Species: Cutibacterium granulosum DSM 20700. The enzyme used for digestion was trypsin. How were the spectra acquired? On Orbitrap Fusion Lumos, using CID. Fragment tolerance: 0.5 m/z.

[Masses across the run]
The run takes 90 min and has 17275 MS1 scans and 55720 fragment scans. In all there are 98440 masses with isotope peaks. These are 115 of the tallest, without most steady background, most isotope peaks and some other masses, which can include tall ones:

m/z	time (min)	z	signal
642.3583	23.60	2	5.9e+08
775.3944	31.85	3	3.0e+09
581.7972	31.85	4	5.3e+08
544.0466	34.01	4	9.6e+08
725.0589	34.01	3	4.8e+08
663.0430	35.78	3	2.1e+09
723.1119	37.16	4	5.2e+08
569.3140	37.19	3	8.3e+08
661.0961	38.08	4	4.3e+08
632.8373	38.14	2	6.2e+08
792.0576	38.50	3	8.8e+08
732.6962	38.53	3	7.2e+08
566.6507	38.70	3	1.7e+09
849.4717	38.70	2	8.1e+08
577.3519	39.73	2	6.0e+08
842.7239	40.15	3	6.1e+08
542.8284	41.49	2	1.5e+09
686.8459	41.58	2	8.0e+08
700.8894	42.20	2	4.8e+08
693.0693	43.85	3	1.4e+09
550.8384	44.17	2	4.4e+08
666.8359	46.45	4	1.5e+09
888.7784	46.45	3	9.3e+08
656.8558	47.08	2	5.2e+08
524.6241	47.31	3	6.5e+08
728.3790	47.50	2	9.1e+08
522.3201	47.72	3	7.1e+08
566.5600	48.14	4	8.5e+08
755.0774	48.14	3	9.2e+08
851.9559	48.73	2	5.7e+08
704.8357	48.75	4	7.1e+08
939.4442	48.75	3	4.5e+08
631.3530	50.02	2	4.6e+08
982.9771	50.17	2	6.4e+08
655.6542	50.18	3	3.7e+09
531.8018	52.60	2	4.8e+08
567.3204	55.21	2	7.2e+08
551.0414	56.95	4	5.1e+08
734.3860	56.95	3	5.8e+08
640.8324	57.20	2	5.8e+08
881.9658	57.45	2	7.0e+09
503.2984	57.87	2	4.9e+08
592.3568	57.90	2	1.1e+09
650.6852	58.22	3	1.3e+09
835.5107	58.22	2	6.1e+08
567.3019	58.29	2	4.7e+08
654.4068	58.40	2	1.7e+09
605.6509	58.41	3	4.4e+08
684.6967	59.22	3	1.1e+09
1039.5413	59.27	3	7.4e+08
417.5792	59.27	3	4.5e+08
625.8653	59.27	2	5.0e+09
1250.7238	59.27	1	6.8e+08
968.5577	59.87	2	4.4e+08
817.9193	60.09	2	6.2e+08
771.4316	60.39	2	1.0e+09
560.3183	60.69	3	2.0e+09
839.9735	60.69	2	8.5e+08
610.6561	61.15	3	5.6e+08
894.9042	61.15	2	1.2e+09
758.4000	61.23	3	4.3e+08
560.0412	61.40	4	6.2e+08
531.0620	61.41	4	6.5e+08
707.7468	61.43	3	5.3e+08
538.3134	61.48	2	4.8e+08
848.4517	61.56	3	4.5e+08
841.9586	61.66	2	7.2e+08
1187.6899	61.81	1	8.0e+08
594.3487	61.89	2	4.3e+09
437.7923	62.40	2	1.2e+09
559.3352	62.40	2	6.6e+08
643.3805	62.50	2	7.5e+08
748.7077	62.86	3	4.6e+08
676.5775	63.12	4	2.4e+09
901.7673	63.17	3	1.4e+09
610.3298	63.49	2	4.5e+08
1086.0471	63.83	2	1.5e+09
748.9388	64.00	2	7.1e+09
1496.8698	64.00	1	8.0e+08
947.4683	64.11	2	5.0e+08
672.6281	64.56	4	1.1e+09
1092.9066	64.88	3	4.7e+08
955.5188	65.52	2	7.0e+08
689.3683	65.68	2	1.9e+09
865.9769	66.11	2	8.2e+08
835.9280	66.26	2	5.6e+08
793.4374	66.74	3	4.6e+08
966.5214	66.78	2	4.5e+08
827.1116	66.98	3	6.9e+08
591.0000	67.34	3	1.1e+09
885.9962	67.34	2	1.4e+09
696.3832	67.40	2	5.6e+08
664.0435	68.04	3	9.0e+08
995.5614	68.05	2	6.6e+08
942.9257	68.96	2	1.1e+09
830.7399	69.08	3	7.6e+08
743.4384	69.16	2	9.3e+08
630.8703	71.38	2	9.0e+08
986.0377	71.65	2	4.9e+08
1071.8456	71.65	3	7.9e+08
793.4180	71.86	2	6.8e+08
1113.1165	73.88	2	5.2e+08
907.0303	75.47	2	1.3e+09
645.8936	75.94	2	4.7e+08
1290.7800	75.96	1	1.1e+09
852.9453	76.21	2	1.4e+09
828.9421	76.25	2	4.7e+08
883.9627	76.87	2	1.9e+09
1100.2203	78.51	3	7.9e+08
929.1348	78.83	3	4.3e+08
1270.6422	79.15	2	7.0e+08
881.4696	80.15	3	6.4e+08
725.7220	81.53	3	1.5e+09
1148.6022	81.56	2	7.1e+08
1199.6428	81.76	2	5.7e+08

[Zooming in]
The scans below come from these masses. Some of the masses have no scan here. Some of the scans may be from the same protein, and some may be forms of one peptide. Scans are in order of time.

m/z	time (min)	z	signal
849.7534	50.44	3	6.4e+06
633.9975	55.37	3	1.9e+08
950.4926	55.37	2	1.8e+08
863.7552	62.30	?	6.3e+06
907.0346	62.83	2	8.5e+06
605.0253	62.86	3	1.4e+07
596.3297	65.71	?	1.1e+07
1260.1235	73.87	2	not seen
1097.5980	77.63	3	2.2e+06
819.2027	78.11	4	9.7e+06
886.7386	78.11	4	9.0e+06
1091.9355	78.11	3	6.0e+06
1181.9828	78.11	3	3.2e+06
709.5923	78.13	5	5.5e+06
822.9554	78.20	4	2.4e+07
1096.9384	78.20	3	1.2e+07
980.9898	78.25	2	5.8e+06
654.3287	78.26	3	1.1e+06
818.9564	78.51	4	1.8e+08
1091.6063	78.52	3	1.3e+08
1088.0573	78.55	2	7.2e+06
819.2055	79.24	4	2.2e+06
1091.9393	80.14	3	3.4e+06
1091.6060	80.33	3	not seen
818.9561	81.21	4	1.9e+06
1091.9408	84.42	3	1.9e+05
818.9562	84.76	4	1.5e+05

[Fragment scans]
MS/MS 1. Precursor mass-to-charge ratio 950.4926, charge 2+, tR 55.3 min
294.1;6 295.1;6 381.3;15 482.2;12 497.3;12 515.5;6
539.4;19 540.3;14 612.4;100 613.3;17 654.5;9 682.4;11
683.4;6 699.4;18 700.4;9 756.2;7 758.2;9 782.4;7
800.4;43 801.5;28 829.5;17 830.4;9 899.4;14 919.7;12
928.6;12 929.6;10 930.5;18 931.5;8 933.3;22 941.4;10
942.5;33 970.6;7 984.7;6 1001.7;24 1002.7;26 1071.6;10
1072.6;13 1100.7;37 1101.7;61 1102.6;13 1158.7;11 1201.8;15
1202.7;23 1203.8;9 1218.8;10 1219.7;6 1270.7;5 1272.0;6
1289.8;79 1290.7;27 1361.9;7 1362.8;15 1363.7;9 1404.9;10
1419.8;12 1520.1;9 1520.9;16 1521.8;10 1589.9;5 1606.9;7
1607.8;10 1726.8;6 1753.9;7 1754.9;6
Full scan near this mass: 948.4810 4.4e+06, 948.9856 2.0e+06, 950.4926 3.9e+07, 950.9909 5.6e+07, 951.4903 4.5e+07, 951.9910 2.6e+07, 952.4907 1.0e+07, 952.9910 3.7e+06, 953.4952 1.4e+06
What each peak is: {"294.1": "y2", "381.3": "y3", "482.2": "y4", "539.4": "y5", "699.4": "y6", "800.4": "y7", "899.4": "y8", "970.6": "y9", "1071.6": "y10", "1218.8": "y11", "1289.8": "y12", "497.3": "b5", "829.5": "b8", "930.5": "b9", "1001.7": "b10", "1100.7": "b11", "1201.8": "b12", "1361.9": "b13", "1606.9": "b16", "1753.9": "b17", "782.4": "y7-H2O", "1726.8": "y17-NH3", "984.7": "b10-NH3", "1589.9": "b16-NH3", "654.5": "a7", "682.4": "b7 or y6-NH3", "941.4": "precursor-H2O 2+", "942.5": "precursor-NH3 2+", "700.4": "y6 iso1", "830.4": "b8 iso1", "931.5": "b9 iso1", "1219.7": "y11 iso1", "1290.7": "y12 iso1", "1754.9": "b17 iso1"}
Best hit: RGVLANAFTAVTC[Carbamidomethyl]GTSFK
Match confidence: confident
From: Elongation factor G (fusA, A0A9X5LUN3)

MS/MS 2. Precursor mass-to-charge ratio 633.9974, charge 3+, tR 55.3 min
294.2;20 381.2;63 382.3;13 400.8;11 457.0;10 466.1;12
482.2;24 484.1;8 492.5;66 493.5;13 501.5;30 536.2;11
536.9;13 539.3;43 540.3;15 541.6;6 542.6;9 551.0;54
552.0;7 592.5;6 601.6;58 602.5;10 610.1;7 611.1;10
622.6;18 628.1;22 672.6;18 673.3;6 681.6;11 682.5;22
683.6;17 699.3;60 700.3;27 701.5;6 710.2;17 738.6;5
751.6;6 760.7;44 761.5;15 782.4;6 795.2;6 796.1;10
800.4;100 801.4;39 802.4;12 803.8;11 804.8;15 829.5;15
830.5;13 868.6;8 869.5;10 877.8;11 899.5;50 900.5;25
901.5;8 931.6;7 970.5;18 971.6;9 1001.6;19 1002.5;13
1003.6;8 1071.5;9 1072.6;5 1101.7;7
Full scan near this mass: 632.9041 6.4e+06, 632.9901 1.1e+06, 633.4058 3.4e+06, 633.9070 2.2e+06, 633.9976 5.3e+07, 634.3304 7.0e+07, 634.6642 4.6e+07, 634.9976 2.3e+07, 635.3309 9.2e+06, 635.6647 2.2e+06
Same neutral mass as scan 1, in a different charge state and at about the same time. Shared peaks include that scan's y3, y4, y5, y6, y7, y8, y9 and y10.
What each peak is: {"294.2": "y2", "381.2": "y3", "482.2": "y4", "539.3": "y5", "699.3": "y6", "800.4": "y7", "400.8": "y7 2+", "899.5": "y8", "970.5": "y9", "1071.5": "y10", "536.2": "y10 2+", "610.1": "y11 2+", "682.5": "b7", "829.5": "b8", "466.1": "b9 2+", "1001.6": "b10", "501.5": "b10 2+", "551.0": "b11 2+", "601.6": "b12 2+", "681.6": "b13 2+", "710.2": "b14 2+", "760.7": "b15 2+", "803.8": "b16 2+", "877.8": "b17 2+", "782.4": "y7-H2O", "492.5": "b10-H2O 2+", "592.5": "b12-H2O 2+", "751.6": "b15-H2O 2+", "868.6": "b17-H2O 2+", "628.1": "precursor-H2O 3+", "382.3": "y3 iso1", "540.3": "y5 iso1", "700.3": "y6 iso1", "801.4": "y7 iso1", "900.5": "y8 iso1", "971.6": "y9 iso1", "1002.5": "b10 iso1", "1072.6": "y10 iso1"}
Best hit: RGVLANAFTAVTC[Carbamidomethyl]GTSFK
Match confidence: confident
From: Elongation factor G (fusA, A0A9X5LUN3)

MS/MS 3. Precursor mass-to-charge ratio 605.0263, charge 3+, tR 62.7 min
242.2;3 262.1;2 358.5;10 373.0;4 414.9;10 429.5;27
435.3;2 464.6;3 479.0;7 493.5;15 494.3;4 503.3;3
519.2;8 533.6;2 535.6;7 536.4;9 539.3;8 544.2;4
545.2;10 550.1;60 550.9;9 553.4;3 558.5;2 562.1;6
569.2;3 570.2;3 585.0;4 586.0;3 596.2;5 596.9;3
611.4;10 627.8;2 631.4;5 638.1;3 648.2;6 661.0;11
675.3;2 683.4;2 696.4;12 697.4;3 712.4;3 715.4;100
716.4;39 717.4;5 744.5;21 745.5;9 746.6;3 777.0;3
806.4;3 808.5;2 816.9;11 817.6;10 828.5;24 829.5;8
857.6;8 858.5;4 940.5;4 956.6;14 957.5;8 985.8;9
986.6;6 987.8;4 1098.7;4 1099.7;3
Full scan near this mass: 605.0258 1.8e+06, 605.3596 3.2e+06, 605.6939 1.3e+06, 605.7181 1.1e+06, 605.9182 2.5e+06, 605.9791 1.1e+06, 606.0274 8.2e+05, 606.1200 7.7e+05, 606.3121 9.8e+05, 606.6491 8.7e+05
What each peak is: {"262.1": "y2", "519.2": "y5", "715.4": "y7", "358.5": "y7 2+", "828.5": "y8", "414.9": "y8 2+", "956.6": "y9", "479.0": "y9 2+", "435.3": "b4", "631.4": "b6", "744.5": "b7", "857.6": "b8", "429.5": "b8 2+", "985.8": "b9", "493.5": "b9 2+", "1098.7": "b10", "550.1": "b10 2+", "648.2": "b12 2+", "716.4": "y7 iso1", "745.5": "b7 iso1", "829.5": "y8 iso1", "858.5": "b8 iso1", "957.5": "y9 iso1", "986.6": "b9 iso1", "1099.7": "b10 iso1"}
Best hit: LHAIPVLLQLPVGAEDK
Match confidence: confident
From: Elongation factor G (fusA, A0A9X5LUN3)

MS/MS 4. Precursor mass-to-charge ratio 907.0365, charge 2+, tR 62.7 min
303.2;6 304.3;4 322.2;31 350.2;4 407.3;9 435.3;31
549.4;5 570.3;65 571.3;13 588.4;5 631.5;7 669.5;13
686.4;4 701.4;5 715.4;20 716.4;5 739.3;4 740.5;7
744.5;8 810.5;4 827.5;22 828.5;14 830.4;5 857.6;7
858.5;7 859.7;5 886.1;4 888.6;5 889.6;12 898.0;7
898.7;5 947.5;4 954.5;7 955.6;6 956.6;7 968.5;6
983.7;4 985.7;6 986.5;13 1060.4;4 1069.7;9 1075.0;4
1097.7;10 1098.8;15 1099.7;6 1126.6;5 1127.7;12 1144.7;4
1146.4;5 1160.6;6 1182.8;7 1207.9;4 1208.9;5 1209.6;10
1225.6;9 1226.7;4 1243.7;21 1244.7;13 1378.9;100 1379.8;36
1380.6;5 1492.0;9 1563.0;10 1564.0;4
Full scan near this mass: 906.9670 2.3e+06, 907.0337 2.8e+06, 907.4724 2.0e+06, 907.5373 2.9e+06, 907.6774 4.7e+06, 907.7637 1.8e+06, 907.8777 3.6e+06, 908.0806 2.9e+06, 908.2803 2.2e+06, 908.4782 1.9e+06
Same neutral mass as scan 3, in a different charge state and at about the same time. Recurring here: scan 3's b6, b7, b8, b9, b10, y7, y8 and y9.
What each peak is: {"715.4": "y7", "828.5": "y8", "956.6": "y9", "1069.7": "y10", "1182.8": "y11", "1378.9": "y13", "1492.0": "y14", "1563.0": "y15", "322.2": "b3", "435.3": "b4", "631.5": "b6", "744.5": "b7", "857.6": "b8", "985.7": "b9", "1098.8": "b10", "810.5": "y8-H2O", "407.3": "a4", "716.4": "y7 iso1", "1099.7": "b10 iso1", "1379.8": "y13 iso1", "1564.0": "y15 iso1"}
Best hit: LHAIPVLLQLPVGAEDK
Match confidence: confident
From: Elongation factor G (fusA, A0A9X5LUN3)

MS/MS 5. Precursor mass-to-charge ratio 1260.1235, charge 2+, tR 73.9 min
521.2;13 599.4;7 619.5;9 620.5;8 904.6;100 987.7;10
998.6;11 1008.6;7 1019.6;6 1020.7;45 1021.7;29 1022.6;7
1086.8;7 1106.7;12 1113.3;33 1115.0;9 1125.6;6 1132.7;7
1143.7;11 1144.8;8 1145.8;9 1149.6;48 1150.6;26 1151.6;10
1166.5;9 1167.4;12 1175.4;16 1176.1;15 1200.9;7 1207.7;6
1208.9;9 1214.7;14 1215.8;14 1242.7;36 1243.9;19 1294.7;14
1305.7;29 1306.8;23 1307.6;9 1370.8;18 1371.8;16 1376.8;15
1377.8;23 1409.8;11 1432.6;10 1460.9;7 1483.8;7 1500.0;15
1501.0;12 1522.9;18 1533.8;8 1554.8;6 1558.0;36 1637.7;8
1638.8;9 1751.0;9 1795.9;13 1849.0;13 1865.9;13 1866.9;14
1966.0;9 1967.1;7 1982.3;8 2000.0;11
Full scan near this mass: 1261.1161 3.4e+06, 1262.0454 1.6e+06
What each peak is: {"1020.7": "y8", "1149.6": "y9", "1305.7": "y11", "1376.8": "y12", "987.7": "b10", "1143.7": "b12", "1214.7": "b13", "1370.8": "b15", "1500.0": "b16", "1132.7": "y9-NH3", "1125.6": "b12-H2O", "1021.7": "y8 iso1", "1144.8": "b12 iso1", "1150.6": "y9 iso1", "1306.8": "y11 iso1", "1371.8": "b15 iso1", "1501.0": "b16 iso1"}
Best hit: VLDGAVAVFDGVAGVEPQSM[Oxidation]TVWR
Match confidence: tentative
From: Elongation factor G (fusA, A0A9X5LUN3), if the peptide is right

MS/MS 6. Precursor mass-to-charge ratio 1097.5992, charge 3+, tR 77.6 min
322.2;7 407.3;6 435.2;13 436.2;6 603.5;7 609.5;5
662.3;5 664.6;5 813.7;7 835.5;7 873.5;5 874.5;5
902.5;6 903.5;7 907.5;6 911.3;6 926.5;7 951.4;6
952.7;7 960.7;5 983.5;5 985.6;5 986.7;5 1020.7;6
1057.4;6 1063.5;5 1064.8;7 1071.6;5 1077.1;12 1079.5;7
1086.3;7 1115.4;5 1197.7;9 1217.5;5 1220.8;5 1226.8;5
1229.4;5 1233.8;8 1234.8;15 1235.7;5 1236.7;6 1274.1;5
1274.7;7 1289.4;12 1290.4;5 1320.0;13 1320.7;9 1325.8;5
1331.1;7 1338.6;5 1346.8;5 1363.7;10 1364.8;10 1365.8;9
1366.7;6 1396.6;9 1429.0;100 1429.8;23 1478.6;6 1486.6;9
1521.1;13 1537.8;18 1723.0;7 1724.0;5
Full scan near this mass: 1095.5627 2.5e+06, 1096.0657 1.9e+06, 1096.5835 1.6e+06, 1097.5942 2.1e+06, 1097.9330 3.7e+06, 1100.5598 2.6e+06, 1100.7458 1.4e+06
What each peak is: {"835.5": "y7", "1063.5": "y9", "1217.5": "y22 2+", "1274.1": "y23 2+", "1429.0": "y26 2+", "1521.1": "y28 2+", "322.2": "b3", "435.2": "b4", "1537.8": "b28 2+", "1478.6": "y13-NH3"}
Best hit: LHAIPVLLQ[Deamidated]LPVGAEDKFEGVIDLIEM[Oxidation]N[Deamidated]AK
Match confidence: tentative
Runners-up: LHAIPVLLQLPVGAEDKFEGVIDLIEM[Oxidation]N[Deamidated]AK at M+1, doubtful
Either deamidation, or the instrument picked a heavier isotope.
From: Elongation factor G (fusA, A0A9X5LUN3), if the peptide is right

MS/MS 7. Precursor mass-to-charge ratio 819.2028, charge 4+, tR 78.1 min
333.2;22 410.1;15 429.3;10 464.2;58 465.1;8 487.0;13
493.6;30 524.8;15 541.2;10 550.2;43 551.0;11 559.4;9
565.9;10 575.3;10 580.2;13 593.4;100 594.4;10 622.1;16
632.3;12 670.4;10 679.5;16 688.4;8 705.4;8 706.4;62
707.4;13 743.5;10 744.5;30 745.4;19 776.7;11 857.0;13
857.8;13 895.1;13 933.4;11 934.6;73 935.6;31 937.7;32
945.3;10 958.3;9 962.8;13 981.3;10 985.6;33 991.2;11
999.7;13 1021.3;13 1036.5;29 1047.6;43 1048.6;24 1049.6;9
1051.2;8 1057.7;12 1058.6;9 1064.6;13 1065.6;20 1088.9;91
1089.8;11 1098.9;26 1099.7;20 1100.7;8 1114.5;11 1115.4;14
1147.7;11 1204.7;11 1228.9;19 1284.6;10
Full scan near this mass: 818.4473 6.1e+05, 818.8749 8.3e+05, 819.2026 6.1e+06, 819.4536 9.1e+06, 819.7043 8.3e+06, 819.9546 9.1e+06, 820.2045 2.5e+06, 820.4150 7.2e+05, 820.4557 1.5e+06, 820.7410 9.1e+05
Compared with scan 4, this peptide measures about 1460.72 Da heavier. The peaks in common include that scan's b7, b9 and b10.
What each peak is: {"333.2": "y3", "464.2": "y4", "593.4": "y5", "706.4": "y6", "934.6": "y8", "1047.6": "y9", "1088.9": "y20 2+", "744.5": "b7", "429.3": "b8 2+", "985.6": "b9", "493.6": "b9 2+", "1098.9": "b10", "550.2": "b10 2+", "776.7": "b15 2+", "1036.5": "b19 2+", "1064.6": "b20 2+", "1114.5": "b21 2+", "937.7": "b26 3+", "962.8": "b18-H2O 2+", "575.3": "y5-H2O or y15 3+", "465.1": "y4 iso1", "594.4": "y5 iso1", "707.4": "y6 iso1", "745.4": "b7 iso1", "935.6": "y8 iso1", "1048.6": "y9 iso1"}
Best hit: LHAIPVLLQLPVGAEDKFEGVIDLIEMN[Deamidated]AK
Match confidence: fairly confident
From: Elongation factor G (fusA, A0A9X5LUN3)

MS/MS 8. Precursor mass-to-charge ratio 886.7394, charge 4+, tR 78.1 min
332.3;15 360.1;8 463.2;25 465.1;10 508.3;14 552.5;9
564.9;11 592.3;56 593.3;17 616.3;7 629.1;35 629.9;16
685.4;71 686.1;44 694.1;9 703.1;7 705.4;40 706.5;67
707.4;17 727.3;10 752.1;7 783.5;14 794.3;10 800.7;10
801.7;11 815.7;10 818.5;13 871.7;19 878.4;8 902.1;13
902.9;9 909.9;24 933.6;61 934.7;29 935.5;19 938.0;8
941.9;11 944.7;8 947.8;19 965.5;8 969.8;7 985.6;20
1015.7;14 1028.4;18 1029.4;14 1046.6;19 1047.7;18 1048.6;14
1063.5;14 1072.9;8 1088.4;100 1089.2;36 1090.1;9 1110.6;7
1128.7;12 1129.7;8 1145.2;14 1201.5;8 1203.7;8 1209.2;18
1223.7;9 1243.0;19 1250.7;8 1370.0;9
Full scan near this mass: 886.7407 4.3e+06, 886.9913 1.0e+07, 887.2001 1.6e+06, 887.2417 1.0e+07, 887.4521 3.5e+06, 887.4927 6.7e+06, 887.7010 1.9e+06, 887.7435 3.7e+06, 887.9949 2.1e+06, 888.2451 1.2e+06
What each peak is: {"332.3": "y3", "463.2": "y4", "592.3": "y5", "705.4": "y6", "818.5": "y7", "933.6": "y8", "1046.6": "y9", "1088.4": "y20 2+", "706.5": "b6", "1015.7": "b9", "508.3": "b9 2+", "1128.7": "b10", "564.9": "b10 2+", "629.1": "b11 2+", "1370.0": "b12", "685.4": "b12 2+", "783.5": "b14 2+", "969.8": "b18 2+", "909.9": "b25 3+", "1110.6": "b10-H2O", "707.4": "b6 iso1", "934.7": "y8 iso1", "1129.7": "b10 iso1"}
Best hit: DRLHAIPVLLQLPVGAEDKFEGVIDLIEMNAK
Match confidence: confident
From: Elongation factor G (fusA, A0A9X5LUN3)

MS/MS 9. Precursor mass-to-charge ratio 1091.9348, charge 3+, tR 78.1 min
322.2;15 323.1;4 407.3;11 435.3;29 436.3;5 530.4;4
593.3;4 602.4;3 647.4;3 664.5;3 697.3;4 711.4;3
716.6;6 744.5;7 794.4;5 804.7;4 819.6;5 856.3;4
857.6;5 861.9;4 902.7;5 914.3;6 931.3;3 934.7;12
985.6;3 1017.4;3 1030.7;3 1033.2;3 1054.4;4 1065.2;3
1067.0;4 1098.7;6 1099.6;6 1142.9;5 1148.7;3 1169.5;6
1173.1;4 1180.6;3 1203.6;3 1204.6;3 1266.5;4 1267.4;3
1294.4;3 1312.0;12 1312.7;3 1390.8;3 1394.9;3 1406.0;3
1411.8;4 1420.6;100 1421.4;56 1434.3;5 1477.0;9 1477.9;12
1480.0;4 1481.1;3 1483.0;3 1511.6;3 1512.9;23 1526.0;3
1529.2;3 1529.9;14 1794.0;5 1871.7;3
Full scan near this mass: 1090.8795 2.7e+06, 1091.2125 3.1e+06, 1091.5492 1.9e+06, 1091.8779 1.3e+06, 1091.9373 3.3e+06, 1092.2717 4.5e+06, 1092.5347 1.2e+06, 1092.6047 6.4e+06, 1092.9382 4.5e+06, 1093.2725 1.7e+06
The same neutral mass as scan 7, at another charge and at about the same time. Recurring here: scan 7's b7, b9, b10 and y5.
What each peak is: {"593.3": "y5", "819.6": "y7", "1203.6": "y11", "602.4": "y11 2+", "861.9": "y15 2+", "1420.6": "y26 2+", "1477.0": "y27 2+", "322.2": "b3", "435.3": "b4", "744.5": "b7", "857.6": "b8", "985.6": "b9", "1098.7": "b10", "407.3": "a4", "1394.9": "a14", "436.3": "b4 iso1"}
Best hit: LHAIPVLLQLPVGAEDKFEGVIDLIEMN[Deamidated]AK
Match confidence: fairly confident
From: Elongation factor G (fusA, A0A9X5LUN3)

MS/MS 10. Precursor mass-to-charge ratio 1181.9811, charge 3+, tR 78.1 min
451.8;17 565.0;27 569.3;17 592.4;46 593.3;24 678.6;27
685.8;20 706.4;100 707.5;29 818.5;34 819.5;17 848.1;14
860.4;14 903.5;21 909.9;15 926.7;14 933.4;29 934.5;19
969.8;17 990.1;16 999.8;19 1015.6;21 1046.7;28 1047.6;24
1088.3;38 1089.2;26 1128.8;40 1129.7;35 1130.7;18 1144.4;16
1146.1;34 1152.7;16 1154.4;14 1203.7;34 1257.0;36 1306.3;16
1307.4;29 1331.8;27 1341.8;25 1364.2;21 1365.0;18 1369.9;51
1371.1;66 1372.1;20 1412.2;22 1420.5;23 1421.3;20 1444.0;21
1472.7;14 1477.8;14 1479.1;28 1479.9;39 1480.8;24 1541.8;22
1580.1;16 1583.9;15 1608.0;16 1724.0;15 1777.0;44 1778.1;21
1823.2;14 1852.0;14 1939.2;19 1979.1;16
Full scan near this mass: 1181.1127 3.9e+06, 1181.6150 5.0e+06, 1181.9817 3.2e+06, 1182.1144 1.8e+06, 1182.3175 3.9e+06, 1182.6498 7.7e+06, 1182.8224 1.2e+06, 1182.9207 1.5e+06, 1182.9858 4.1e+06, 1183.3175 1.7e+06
The same neutral mass as scan 8, in a different charge state and at about the same time. Recurring here: that scan's b12 2+, b18 2+, b25 3+, y5, y7, y8, y9 and y20 2+.
What each peak is: {"592.4": "y5", "818.5": "y7", "933.4": "y8", "1046.7": "y9", "1331.8": "y12", "1479.1": "y13", "1979.1": "y18", "990.1": "y18 2+", "1088.3": "y20 2+", "1371.1": "y25 2+", "706.4": "b6", "451.8": "b8 2+", "1015.6": "b9", "1128.8": "b10", "565.0": "b10 2+", "1257.0": "b11", "1369.9": "b12", "685.8": "b12 2+", "1823.2": "b17", "969.8": "b18 2+", "1306.3": "b24 2+", "1364.2": "b25 2+", "909.9": "b25 3+", "1541.8": "b28 2+", "678.6": "a6", "707.5": "b6 iso1", "819.5": "y7 iso1", "934.5": "y8 iso1", "1129.7": "b10 iso1"}
Best hit: DRLHAIPVLLQLPVGAEDKFEGVIDLIEMNAK
Match confidence: confident
From: Elongation factor G (fusA, A0A9X5LUN3)

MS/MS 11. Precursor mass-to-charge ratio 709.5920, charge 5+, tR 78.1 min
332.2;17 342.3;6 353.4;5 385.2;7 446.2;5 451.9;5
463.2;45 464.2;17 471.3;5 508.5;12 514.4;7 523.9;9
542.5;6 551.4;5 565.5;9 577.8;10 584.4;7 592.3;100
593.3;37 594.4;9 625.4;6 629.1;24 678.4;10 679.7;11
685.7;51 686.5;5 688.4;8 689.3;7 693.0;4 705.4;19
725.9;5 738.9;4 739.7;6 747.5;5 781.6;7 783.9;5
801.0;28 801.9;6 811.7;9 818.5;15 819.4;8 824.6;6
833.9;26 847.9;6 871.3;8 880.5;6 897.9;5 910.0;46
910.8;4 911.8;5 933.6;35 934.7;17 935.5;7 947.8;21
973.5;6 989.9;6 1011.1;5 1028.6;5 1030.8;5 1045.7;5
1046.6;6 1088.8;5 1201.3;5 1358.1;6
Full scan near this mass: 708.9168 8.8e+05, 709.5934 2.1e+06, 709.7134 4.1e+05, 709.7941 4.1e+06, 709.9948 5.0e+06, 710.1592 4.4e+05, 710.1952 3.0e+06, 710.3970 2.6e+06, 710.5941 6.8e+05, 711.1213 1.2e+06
Same neutral mass as scan 10, in a different charge state and at about the same time. Recurring here: scan 10's b8 2+, b12 2+, b25 3+, y5, y7, y8 and y9.
What each peak is: {"332.2": "y3", "463.2": "y4", "592.3": "y5", "705.4": "y6", "818.5": "y7", "933.6": "y8", "1046.6": "y9", "523.9": "y9 2+", "385.2": "b3", "451.9": "b8 2+", "508.5": "b9 2+", "629.1": "b11 2+", "685.7": "b12 2+", "910.0": "b25 3+", "1028.6": "y9-H2O", "678.4": "a6", "688.4": "b6-H2O or y6-NH3", "464.2": "y4 iso1", "819.4": "y7 iso1", "934.7": "y8 iso1"}
Best hit: DRLHAIPVLLQLPVGAEDKFEGVIDLIEMNAK
Match confidence: confident
From: Elongation factor G (fusA, A0A9X5LUN3)

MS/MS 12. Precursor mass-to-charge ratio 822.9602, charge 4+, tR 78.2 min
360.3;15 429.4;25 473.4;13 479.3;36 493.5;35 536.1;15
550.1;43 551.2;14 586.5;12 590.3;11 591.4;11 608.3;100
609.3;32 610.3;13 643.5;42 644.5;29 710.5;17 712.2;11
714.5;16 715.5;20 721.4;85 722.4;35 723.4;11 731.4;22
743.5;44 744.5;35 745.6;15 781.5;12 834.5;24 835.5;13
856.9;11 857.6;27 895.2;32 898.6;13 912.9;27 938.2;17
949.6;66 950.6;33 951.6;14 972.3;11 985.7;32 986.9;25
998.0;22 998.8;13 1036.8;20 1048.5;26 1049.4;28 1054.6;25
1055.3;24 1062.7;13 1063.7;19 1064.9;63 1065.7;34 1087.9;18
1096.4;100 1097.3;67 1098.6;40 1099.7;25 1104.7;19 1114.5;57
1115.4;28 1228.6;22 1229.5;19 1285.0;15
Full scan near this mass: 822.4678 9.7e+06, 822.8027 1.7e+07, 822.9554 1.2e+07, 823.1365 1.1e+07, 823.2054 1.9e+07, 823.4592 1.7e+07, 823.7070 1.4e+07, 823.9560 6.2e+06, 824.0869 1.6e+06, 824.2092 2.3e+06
Relative to scan 9, this peptide measures about 15.03 Da heavier. Shared peaks include scan 9's b8, b9 and b10. Moved by the same mass: scan 9's y5 to 608.3.
What each peak is: {"479.3": "y4", "608.3": "y5", "721.4": "y6", "949.6": "y8", "1062.7": "y9", "998.0": "y18 2+", "1096.4": "y20 2+", "731.4": "y20 3+", "857.6": "b8", "429.4": "b8 2+", "985.7": "b9", "493.5": "b9 2+", "1098.6": "b10", "550.1": "b10 2+", "712.2": "b14 2+", "1064.9": "b20 2+", "1114.5": "b21 2+", "743.5": "b21 3+", "1285.0": "b24 2+", "590.3": "y5-H2O", "609.3": "y5 iso1", "722.4": "y6 iso1", "950.6": "y8 iso1", "986.9": "b9 iso1", "1099.7": "b10 iso1"}
Best hit: LHAIPVLLQLPVGAEDKFEGVIDLIEM[Oxidation]NAK
Match confidence: fairly confident
From: Elongation factor G (fusA, A0A9X5LUN3)

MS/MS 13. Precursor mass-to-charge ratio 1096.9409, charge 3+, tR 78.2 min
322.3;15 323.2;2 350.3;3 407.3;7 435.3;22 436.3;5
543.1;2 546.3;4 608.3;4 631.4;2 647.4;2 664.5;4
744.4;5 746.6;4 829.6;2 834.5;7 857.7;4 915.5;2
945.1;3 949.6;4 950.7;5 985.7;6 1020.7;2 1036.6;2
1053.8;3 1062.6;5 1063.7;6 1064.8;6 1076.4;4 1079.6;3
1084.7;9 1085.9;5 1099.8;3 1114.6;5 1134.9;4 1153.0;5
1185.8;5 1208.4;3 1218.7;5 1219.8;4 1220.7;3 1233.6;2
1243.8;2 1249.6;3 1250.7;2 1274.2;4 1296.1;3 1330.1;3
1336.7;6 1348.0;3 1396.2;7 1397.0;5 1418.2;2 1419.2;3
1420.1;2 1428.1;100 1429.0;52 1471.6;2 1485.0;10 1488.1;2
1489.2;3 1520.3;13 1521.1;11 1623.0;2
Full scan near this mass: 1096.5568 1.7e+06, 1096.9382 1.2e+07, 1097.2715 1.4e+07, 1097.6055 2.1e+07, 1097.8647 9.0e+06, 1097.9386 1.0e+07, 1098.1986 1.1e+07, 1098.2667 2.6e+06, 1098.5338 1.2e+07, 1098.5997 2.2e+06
The same neutral mass as scan 12, at another charge and at about the same time. Shared peaks include scan 12's b8, b9, y5, y8 and y9.
What each peak is: {"608.3": "y5", "834.5": "y7", "949.6": "y8", "1062.6": "y9", "1218.7": "y11", "1623.0": "y14", "1428.1": "y26 2+", "1520.3": "y28 2+", "322.3": "b3", "435.3": "b4", "631.4": "b6", "744.4": "b7", "857.7": "b8", "985.7": "b9", "407.3": "a4", "436.3": "b4 iso1", "1219.8": "y11 iso1"}
Best hit: LHAIPVLLQLPVGAEDKFEGVIDLIEM[Oxidation]NAK
Match confidence: confident
From: Elongation factor G (fusA, A0A9X5LUN3)

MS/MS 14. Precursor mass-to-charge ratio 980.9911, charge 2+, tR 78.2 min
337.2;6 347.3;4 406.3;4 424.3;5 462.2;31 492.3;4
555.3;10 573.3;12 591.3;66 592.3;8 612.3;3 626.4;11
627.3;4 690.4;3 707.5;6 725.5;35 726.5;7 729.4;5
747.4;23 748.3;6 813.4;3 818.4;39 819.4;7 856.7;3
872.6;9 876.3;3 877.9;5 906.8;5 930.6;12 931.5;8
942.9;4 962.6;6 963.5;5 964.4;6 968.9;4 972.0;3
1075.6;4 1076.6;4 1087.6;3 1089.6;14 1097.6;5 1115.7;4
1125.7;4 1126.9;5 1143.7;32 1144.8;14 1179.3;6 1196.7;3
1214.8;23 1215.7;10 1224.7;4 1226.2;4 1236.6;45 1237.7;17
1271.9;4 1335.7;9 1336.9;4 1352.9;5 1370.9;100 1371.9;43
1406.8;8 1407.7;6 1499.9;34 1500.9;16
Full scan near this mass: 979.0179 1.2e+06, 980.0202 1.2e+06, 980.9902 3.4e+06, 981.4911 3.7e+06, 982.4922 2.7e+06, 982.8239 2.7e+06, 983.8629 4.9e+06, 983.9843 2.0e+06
What each peak is: {"462.2": "y4", "591.3": "y5", "690.4": "y6", "747.4": "y7", "818.4": "y8", "1089.6": "y11", "1236.6": "y12", "1335.7": "y13", "1406.8": "y14", "555.3": "b6", "626.4": "b7", "725.5": "b8", "872.6": "b9", "1143.7": "b12", "1214.8": "b13", "1271.9": "b14", "1370.9": "b15", "1499.9": "b16", "347.3": "y3-H2O", "573.3": "y5-H2O", "729.4": "y7-H2O", "707.5": "b8-H2O", "1125.7": "b12-H2O", "1196.7": "b13-H2O", "1352.9": "b15-H2O", "1115.7": "a12", "592.3": "y5 iso1", "627.3": "b7 iso1", "726.5": "b8 iso1", "748.3": "y7 iso1", "819.4": "y8 iso1", "1144.8": "b12 iso1", "1215.7": "b13 iso1", "1237.7": "y12 iso1", "1336.9": "y13 iso1", "1371.9": "b15 iso1", "1407.7": "y14 iso1", "1500.9": "b16 iso1"}
Best hit: VLDGAVAVFDGVAGVEPQSM
Match confidence: fairly confident
From: Elongation factor G (fusA, A0A9X5LUN3)

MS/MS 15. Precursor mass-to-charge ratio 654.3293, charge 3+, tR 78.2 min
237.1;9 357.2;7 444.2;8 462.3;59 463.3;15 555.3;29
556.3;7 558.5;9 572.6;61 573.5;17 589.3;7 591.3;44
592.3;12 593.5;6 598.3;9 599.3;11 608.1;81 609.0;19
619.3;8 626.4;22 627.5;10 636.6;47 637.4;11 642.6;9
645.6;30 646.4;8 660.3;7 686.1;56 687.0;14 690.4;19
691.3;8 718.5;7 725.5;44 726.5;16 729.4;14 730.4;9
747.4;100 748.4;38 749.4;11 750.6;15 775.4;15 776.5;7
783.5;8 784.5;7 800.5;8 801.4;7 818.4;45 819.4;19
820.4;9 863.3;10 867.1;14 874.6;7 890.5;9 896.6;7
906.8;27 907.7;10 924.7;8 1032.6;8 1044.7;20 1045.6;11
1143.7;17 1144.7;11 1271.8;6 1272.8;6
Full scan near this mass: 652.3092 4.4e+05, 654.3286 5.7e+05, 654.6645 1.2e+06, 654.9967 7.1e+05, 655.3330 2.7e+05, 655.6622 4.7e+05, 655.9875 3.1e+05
Same neutral mass as scan 14, in a different charge state and at about the same time. Recurring here: scan 14's b8, b12, b14, y4, y5, y6, y7 and y8.
What each peak is: {"237.1": "y2", "462.3": "y4", "591.3": "y5", "690.4": "y6", "747.4": "y7", "818.4": "y8", "555.3": "b6", "626.4": "b7", "725.5": "b8", "1044.7": "b11", "1143.7": "b12", "572.6": "b12 2+", "608.1": "b13 2+", "1271.8": "b14", "636.6": "b14 2+", "686.1": "b15 2+", "750.6": "b16 2+", "863.3": "b18 2+", "906.8": "b19 2+", "444.2": "y4-H2O", "729.4": "y7-H2O", "800.5": "y8-H2O", "357.2": "a4", "463.3": "y4 iso1", "556.3": "b6 iso1", "592.3": "y5 iso1", "627.5": "b7 iso1", "691.3": "y6 iso1", "726.5": "b8 iso1", "748.4": "y7 iso1", "819.4": "y8 iso1", "1045.6": "b11 iso1", "1144.7": "b12 iso1", "1272.8": "b14 iso1"}
Best hit: VLDGAVAVFDGVAGVEPQSM
Match confidence: confident
From: Elongation factor G (fusA, A0A9X5LUN3)

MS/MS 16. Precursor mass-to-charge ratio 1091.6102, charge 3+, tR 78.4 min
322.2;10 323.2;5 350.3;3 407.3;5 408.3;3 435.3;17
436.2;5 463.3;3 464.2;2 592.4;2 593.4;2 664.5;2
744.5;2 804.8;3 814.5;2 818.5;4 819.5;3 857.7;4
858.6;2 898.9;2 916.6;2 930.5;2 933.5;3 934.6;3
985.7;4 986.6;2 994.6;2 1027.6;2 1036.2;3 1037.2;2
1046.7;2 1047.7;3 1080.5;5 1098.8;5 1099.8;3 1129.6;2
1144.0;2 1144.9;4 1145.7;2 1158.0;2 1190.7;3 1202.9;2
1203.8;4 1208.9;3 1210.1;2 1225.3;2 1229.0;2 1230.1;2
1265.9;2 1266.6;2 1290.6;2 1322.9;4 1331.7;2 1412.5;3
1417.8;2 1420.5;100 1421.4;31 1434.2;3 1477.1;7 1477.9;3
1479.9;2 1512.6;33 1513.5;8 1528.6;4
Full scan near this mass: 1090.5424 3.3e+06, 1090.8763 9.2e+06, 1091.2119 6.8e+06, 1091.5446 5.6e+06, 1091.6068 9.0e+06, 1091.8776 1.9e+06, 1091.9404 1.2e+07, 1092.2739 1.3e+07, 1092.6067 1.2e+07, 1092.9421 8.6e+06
Relative to scan 7, the neutral mass is about 0.97 Da lighter. Recurring here: scan 7's b7, b9, b10 and b19 2+.
What each peak is: {"463.3": "y4", "592.4": "y5", "818.5": "y7", "933.5": "y8", "1331.7": "y12", "1144.9": "y21 2+", "322.2": "b3", "435.3": "b4", "744.5": "b7", "857.7": "b8", "985.7": "b9", "1098.8": "b10", "1036.2": "b19 2+", "1528.6": "b28 2+", "916.6": "y8-NH3", "407.3": "a4", "436.2": "b4 iso1", "858.6": "b8 iso1", "986.6": "b9 iso1", "1099.8": "b10 iso1"}
Best hit: LHAIPVLLQLPVGAEDKFEGVIDLIEMNAK
Match confidence: confident
From: Elongation factor G (fusA, A0A9X5LUN3)

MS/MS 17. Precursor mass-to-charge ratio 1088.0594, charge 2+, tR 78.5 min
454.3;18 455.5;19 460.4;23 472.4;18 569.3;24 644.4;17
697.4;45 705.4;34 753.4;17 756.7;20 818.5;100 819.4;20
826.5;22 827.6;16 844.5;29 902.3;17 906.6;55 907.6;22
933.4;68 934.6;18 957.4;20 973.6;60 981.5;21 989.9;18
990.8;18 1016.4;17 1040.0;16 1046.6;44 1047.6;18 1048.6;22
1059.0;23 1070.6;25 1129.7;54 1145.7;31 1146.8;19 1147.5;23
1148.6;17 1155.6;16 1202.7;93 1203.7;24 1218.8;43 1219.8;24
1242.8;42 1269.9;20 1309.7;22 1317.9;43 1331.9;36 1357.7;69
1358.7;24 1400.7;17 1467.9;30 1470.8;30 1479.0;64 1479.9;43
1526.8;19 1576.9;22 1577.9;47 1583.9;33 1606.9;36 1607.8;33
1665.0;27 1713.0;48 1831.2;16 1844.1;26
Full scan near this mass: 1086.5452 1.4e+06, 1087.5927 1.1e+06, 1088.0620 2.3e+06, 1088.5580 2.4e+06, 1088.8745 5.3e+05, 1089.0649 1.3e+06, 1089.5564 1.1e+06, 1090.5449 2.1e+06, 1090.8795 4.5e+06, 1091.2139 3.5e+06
Against scan 16, this peptide measures about 1097.70 Da lighter. The two peak together, so the shorter may have broken off the longer in the ion source. Shared peaks include scan 16's y7, y8 and y12.
What each peak is: {"705.4": "y6", "818.5": "y7", "933.4": "y8", "1046.6": "y9", "1145.7": "y10", "1202.7": "y11", "1331.9": "y12", "1479.0": "y13", "1606.9": "y14", "454.3": "b5", "569.3": "b6", "697.4": "b7", "844.5": "b8", "973.6": "b9", "1129.7": "b11", "1242.8": "b12", "1357.7": "b13", "1470.8": "b14", "1583.9": "b15", "1713.0": "b16", "1844.1": "b17", "826.5": "b8-H2O", "819.4": "y7 iso1", "934.6": "y8 iso1", "1047.6": "y9 iso1", "1146.8": "y10 iso1", "1203.7": "y11 iso1", "1358.7": "b13 iso1", "1479.9": "y13 iso1", "1607.8": "y14 iso1"}
Best hit: PVGAEDKFEGVIDLIEMNAK
Match confidence: confident
From: Elongation factor G (fusA, A0A9X5LUN3)

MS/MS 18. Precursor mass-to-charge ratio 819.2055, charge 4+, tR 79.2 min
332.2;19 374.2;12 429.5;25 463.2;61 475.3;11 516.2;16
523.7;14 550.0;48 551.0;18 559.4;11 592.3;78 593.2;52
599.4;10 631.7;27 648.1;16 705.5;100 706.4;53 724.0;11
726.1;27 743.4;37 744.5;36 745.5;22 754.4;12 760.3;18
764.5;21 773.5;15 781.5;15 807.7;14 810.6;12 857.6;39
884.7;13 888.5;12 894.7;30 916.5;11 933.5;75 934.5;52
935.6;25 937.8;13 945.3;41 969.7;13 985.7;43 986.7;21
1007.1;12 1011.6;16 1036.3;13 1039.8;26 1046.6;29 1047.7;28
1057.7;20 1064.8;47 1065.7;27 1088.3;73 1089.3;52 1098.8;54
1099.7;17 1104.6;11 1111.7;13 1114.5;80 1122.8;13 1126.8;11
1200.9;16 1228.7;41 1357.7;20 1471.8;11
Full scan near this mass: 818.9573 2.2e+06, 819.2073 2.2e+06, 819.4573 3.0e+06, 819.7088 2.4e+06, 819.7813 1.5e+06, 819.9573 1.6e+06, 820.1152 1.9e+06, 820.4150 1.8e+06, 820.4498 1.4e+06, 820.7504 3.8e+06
What each peak is: {"332.2": "y3", "463.2": "y4", "592.3": "y5", "705.5": "y6", "933.5": "y8", "1046.6": "y9", "1039.8": "y19 2+", "1088.3": "y20 2+", "726.1": "y20 3+", "857.6": "b8", "429.5": "b8 2+", "985.7": "b9", "1098.8": "b10", "550.0": "b10 2+", "648.1": "b12 2+", "599.4": "b17 3+", "1036.3": "b19 2+", "1064.8": "b20 2+", "1114.5": "b21 2+", "743.4": "b21 3+", "1228.7": "b23 2+", "894.7": "b25 3+", "937.8": "b26 3+", "916.5": "y8-NH3", "706.4": "y6 iso1", "934.5": "y8 iso1", "986.7": "b9 iso1", "1099.7": "b10 iso1"}
Best hit: LHAIPVLLQLPVGAEDKFEGVIDLIEMNAK at M+1
Match confidence: leaning
From: Elongation factor G (fusA, A0A9X5LUN3), if the peptide is right

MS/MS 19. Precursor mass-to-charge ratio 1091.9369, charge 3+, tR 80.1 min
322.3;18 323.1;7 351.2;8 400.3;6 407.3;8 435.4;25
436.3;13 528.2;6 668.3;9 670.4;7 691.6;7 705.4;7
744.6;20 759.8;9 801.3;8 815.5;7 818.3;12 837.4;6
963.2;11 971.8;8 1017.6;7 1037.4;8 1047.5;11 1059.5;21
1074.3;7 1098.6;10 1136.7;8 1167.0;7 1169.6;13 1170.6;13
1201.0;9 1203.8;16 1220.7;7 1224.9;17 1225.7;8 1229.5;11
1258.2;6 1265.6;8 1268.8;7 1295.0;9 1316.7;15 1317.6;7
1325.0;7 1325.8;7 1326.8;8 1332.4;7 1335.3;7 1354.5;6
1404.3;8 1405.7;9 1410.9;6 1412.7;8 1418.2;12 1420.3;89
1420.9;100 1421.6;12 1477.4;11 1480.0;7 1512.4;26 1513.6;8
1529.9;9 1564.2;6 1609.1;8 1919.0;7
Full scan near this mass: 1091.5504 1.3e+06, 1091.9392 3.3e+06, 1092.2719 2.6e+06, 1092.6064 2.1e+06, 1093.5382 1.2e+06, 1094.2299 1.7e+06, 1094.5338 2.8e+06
The same precursor as scan 9, but 2 min later. Recurring here: scan 9's b3, b4, b7, y11 and y26 2+.
What each peak is: {"1047.5": "y9", "1203.8": "y11", "1265.6": "y23 2+", "1420.3": "y26 2+", "1512.4": "y28 2+", "322.3": "b3", "435.4": "b4", "744.6": "b7", "1295.0": "b12", "971.8": "b18 2+", "1170.6": "b22 2+", "1405.7": "b26 2+", "1332.4": "b25-H2O 2+", "407.3": "a4"}
Best hit: LHAIPVLLQLPVGAEDKFEGVIDLIEMN[Deamidated]AK
Match confidence: tentative
From: Elongation factor G (fusA, A0A9X5LUN3), if the peptide is right

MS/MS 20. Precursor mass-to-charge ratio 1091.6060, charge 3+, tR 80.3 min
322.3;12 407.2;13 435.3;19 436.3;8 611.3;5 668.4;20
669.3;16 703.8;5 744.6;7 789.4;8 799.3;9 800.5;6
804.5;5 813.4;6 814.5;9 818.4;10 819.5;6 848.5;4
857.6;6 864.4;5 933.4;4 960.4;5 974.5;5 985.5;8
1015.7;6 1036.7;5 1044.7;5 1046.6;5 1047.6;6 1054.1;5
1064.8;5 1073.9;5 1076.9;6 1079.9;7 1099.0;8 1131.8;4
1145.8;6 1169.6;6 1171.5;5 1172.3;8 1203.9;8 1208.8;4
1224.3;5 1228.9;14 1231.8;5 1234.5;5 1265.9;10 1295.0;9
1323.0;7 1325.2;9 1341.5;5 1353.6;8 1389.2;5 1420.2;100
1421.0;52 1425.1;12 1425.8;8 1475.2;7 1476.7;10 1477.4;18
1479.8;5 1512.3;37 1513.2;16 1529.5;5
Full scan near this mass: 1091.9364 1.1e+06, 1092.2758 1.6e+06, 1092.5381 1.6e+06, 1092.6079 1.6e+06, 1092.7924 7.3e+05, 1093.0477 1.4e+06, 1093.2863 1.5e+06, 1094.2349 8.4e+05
The same precursor as scan 16, but 2 min later. The peaks in common include scan 16's b3, b4, b7, b8, b10, y7 and y8.
What each peak is: {"818.4": "y7", "933.4": "y8", "1046.6": "y9", "1145.8": "y10", "1208.8": "y22 2+", "1420.2": "y26 2+", "1476.7": "y27 2+", "1512.3": "y28 2+", "322.3": "b3", "435.3": "b4", "744.6": "b7", "857.6": "b8", "1099.0": "b10", "1295.0": "b12", "1064.8": "b20 2+", "1341.5": "b25 2+", "436.3": "b4 iso1", "819.5": "y7 iso1"}
Best hit: LHAIPVLLQLPVGAEDKFEGVIDLIEMNAK
Match confidence: fairly confident
From: Elongation factor G (fusA, A0A9X5LUN3)

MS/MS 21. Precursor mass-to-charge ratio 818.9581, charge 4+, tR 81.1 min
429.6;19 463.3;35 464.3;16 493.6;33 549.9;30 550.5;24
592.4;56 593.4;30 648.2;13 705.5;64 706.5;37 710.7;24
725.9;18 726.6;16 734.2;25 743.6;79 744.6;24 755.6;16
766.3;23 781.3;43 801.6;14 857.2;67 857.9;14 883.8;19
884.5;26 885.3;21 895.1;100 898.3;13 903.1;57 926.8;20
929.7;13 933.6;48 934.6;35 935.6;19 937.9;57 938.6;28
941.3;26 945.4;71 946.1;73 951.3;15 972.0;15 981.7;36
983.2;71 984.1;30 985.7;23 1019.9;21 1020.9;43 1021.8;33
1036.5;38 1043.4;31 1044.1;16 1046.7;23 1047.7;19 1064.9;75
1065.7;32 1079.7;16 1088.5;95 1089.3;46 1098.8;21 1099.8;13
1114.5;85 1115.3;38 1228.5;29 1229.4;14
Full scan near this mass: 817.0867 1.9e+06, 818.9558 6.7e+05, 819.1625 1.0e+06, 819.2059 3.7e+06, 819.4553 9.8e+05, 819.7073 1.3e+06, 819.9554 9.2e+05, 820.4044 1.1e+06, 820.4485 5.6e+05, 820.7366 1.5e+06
The same neutral mass as scan 16, in a different charge state, but 3 min later. The peaks in common include scan 16's b9, b10, b19 2+, y4, y5 and y8.
What each peak is: {"463.3": "y4", "592.4": "y5", "705.5": "y6", "933.6": "y8", "1046.7": "y9", "1088.5": "y20 2+", "725.9": "y20 3+", "429.6": "b8 2+", "985.7": "b9", "493.6": "b9 2+", "1098.8": "b10", "549.9": "b10 2+", "898.3": "b17 2+", "972.0": "b18 2+", "1036.5": "b19 2+", "1064.9": "b20 2+", "1114.5": "b21 2+", "1228.5": "b23 2+", "857.2": "b24 3+", "937.9": "b26 3+", "726.6": "b7-H2O", "648.2": "b12 2+ or b18 3+", "706.5": "y6 iso1", "934.6": "y8 iso1", "1047.7": "y9 iso1", "1099.8": "b10 iso1"}
Best hit: LHAIPVLLQLPVGAEDKFEGVIDLIEMNAK
Match confidence: confident
From: Elongation factor G (fusA, A0A9X5LUN3)

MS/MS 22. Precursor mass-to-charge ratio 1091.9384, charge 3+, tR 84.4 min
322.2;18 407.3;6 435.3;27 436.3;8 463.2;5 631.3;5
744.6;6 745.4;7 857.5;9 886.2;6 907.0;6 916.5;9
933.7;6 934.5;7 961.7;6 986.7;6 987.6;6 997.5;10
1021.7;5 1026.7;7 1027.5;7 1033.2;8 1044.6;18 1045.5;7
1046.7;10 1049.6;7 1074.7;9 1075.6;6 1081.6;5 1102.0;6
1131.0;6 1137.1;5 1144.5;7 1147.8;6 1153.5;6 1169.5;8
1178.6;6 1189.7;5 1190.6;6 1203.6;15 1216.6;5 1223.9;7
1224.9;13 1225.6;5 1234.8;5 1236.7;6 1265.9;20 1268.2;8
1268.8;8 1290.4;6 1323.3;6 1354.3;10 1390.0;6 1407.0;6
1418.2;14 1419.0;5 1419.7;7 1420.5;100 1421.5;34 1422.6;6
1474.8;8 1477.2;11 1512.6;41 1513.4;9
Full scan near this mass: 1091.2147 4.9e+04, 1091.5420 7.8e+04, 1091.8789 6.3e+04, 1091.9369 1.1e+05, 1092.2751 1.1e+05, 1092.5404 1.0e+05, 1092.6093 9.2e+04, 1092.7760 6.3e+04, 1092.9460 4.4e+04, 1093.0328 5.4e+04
The same precursor as scan 9, but 6 min later. A modification may sit on another residue here, which would move the fragments between the two sites. The peaks in common include that scan's b3, b4, b7, b8, y26 2+ and y27 2+.
What each peak is: {"463.2": "y4", "933.7": "y8", "1046.7": "y9", "961.7": "y17 2+", "1144.5": "y21 2+", "1265.9": "y23 2+", "1420.5": "y26 2+", "1477.2": "y27 2+", "1512.6": "y28 2+", "322.2": "b3", "435.3": "b4", "631.3": "b6", "744.6": "b7", "857.5": "b8", "986.7": "b9", "916.5": "y8-NH3", "1081.6": "b10-H2O", "436.3": "b4 iso1"}
Best hit: LHAIPVLLQ[Deamidated]LPVGAEDKFEGVIDLIEMNAK
Match confidence: leaning
Runners-up: LHAIPVLLQLPVGAEDKFEGVIDLIEMN[Deamidated]AK, doubtful; LHAIPVLLQLPVGAEDKFEGVIDLIEMNAK at M+1, doubtful
From: Elongation factor G (fusA, A0A9X5LUN3)

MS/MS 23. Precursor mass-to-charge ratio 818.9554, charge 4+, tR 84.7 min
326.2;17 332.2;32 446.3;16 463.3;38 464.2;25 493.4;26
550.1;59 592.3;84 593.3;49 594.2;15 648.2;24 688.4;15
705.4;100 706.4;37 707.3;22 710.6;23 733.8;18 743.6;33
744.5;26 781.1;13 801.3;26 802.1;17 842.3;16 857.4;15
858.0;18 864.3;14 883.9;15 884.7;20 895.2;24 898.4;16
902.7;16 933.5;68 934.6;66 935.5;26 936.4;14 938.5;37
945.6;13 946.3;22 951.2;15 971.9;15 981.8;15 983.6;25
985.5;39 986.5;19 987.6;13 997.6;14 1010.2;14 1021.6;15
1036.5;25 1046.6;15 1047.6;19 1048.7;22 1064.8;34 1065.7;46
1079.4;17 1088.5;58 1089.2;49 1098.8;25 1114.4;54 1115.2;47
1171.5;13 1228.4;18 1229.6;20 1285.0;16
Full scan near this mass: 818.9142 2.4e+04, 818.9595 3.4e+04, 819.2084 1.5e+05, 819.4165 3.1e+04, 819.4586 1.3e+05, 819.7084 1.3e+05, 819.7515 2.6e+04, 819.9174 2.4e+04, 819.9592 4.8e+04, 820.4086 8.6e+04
Same neutral mass as scan 20, in a different charge state, but 4 min later. The peaks in common include that scan's b10, b20 2+, y8 and y9.
What each peak is: {"332.2": "y3", "463.3": "y4", "592.3": "y5", "705.4": "y6", "933.5": "y8", "1046.6": "y9", "1088.5": "y20 2+", "985.5": "b9", "493.4": "b9 2+", "1098.8": "b10", "550.1": "b10 2+", "971.9": "b18 2+", "1064.8": "b20 2+", "1114.4": "b21 2+", "781.1": "b22 3+", "1228.4": "b23 2+", "1285.0": "b24 2+", "688.4": "y6-NH3", "648.2": "b12 2+ or b18 3+", "706.4": "y6 iso1", "986.5": "b9 iso1"}
Best hit: LHAIPVLLQLPVGAEDKFEGVIDLIEMNAK
Match confidence: confident
From: Elongation factor G (fusA, A0A9X5LUN3)

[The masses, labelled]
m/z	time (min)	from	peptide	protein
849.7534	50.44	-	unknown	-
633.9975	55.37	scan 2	RGVLANAFTAVTC[Carbamidomethyl]GTSFK	fusA
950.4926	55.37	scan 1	RGVLANAFTAVTC[Carbamidomethyl]GTSFK	fusA
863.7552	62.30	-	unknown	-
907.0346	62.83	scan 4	LHAIPVLLQLPVGAEDK	fusA
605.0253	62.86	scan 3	LHAIPVLLQLPVGAEDK	fusA
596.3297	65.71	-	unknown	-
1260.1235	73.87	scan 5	VLDGAVAVFDGVAGVEPQSM[Oxidation]TVWR (uncertain)	fusA, if the peptide is right
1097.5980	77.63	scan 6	LHAIPVLLQ[Deamidated]LPVGAEDKFEGVIDLIEM[Oxidation]N[Deamidated]AK (uncertain)	fusA, if the peptide is right
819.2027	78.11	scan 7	LHAIPVLLQLPVGAEDKFEGVIDLIEMN[Deamidated]AK	fusA
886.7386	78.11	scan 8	DRLHAIPVLLQLPVGAEDKFEGVIDLIEMNAK	fusA
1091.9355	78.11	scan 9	LHAIPVLLQLPVGAEDKFEGVIDLIEMN[Deamidated]AK	fusA
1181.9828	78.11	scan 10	DRLHAIPVLLQLPVGAEDKFEGVIDLIEMNAK	fusA
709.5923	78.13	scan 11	DRLHAIPVLLQLPVGAEDKFEGVIDLIEMNAK	fusA
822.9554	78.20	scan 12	LHAIPVLLQLPVGAEDKFEGVIDLIEM[Oxidation]NAK	fusA
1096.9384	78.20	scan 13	LHAIPVLLQLPVGAEDKFEGVIDLIEM[Oxidation]NAK	fusA
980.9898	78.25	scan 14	VLDGAVAVFDGVAGVEPQSM	fusA
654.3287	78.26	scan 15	VLDGAVAVFDGVAGVEPQSM	fusA
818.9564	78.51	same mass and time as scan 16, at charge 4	LHAIPVLLQLPVGAEDKFEGVIDLIEMNAK	fusA
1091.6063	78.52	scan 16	LHAIPVLLQLPVGAEDKFEGVIDLIEMNAK	fusA
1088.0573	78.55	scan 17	PVGAEDKFEGVIDLIEMNAK	fusA
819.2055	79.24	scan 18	LHAIPVLLQLPVGAEDKFEGVIDLIEMNAK at M+1 (uncertain)	fusA, if the peptide is right
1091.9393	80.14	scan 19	LHAIPVLLQLPVGAEDKFEGVIDLIEMN[Deamidated]AK (uncertain)	fusA, if the peptide is right
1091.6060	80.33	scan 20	LHAIPVLLQLPVGAEDKFEGVIDLIEMNAK	fusA
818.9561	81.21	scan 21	LHAIPVLLQLPVGAEDKFEGVIDLIEMNAK	fusA
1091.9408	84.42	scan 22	LHAIPVLLQ[Deamidated]LPVGAEDKFEGVIDLIEMNAK (modification uncertain)	fusA
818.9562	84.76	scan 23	LHAIPVLLQLPVGAEDKFEGVIDLIEMNAK	fusA

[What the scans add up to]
- Scans 1, 2, 3, 4, 7, 8, 9, 10, 11, 12, 13, 14, 15, 16, 17, 20, 21, 22 and 23: 6 peptides of Elongation factor G (fusA, A0A9X5LUN3). These scans cover residues 97-116, 152-183 and 248-265 of its 697 residues. Scans 5, 6, 18 and 19 may belong here too.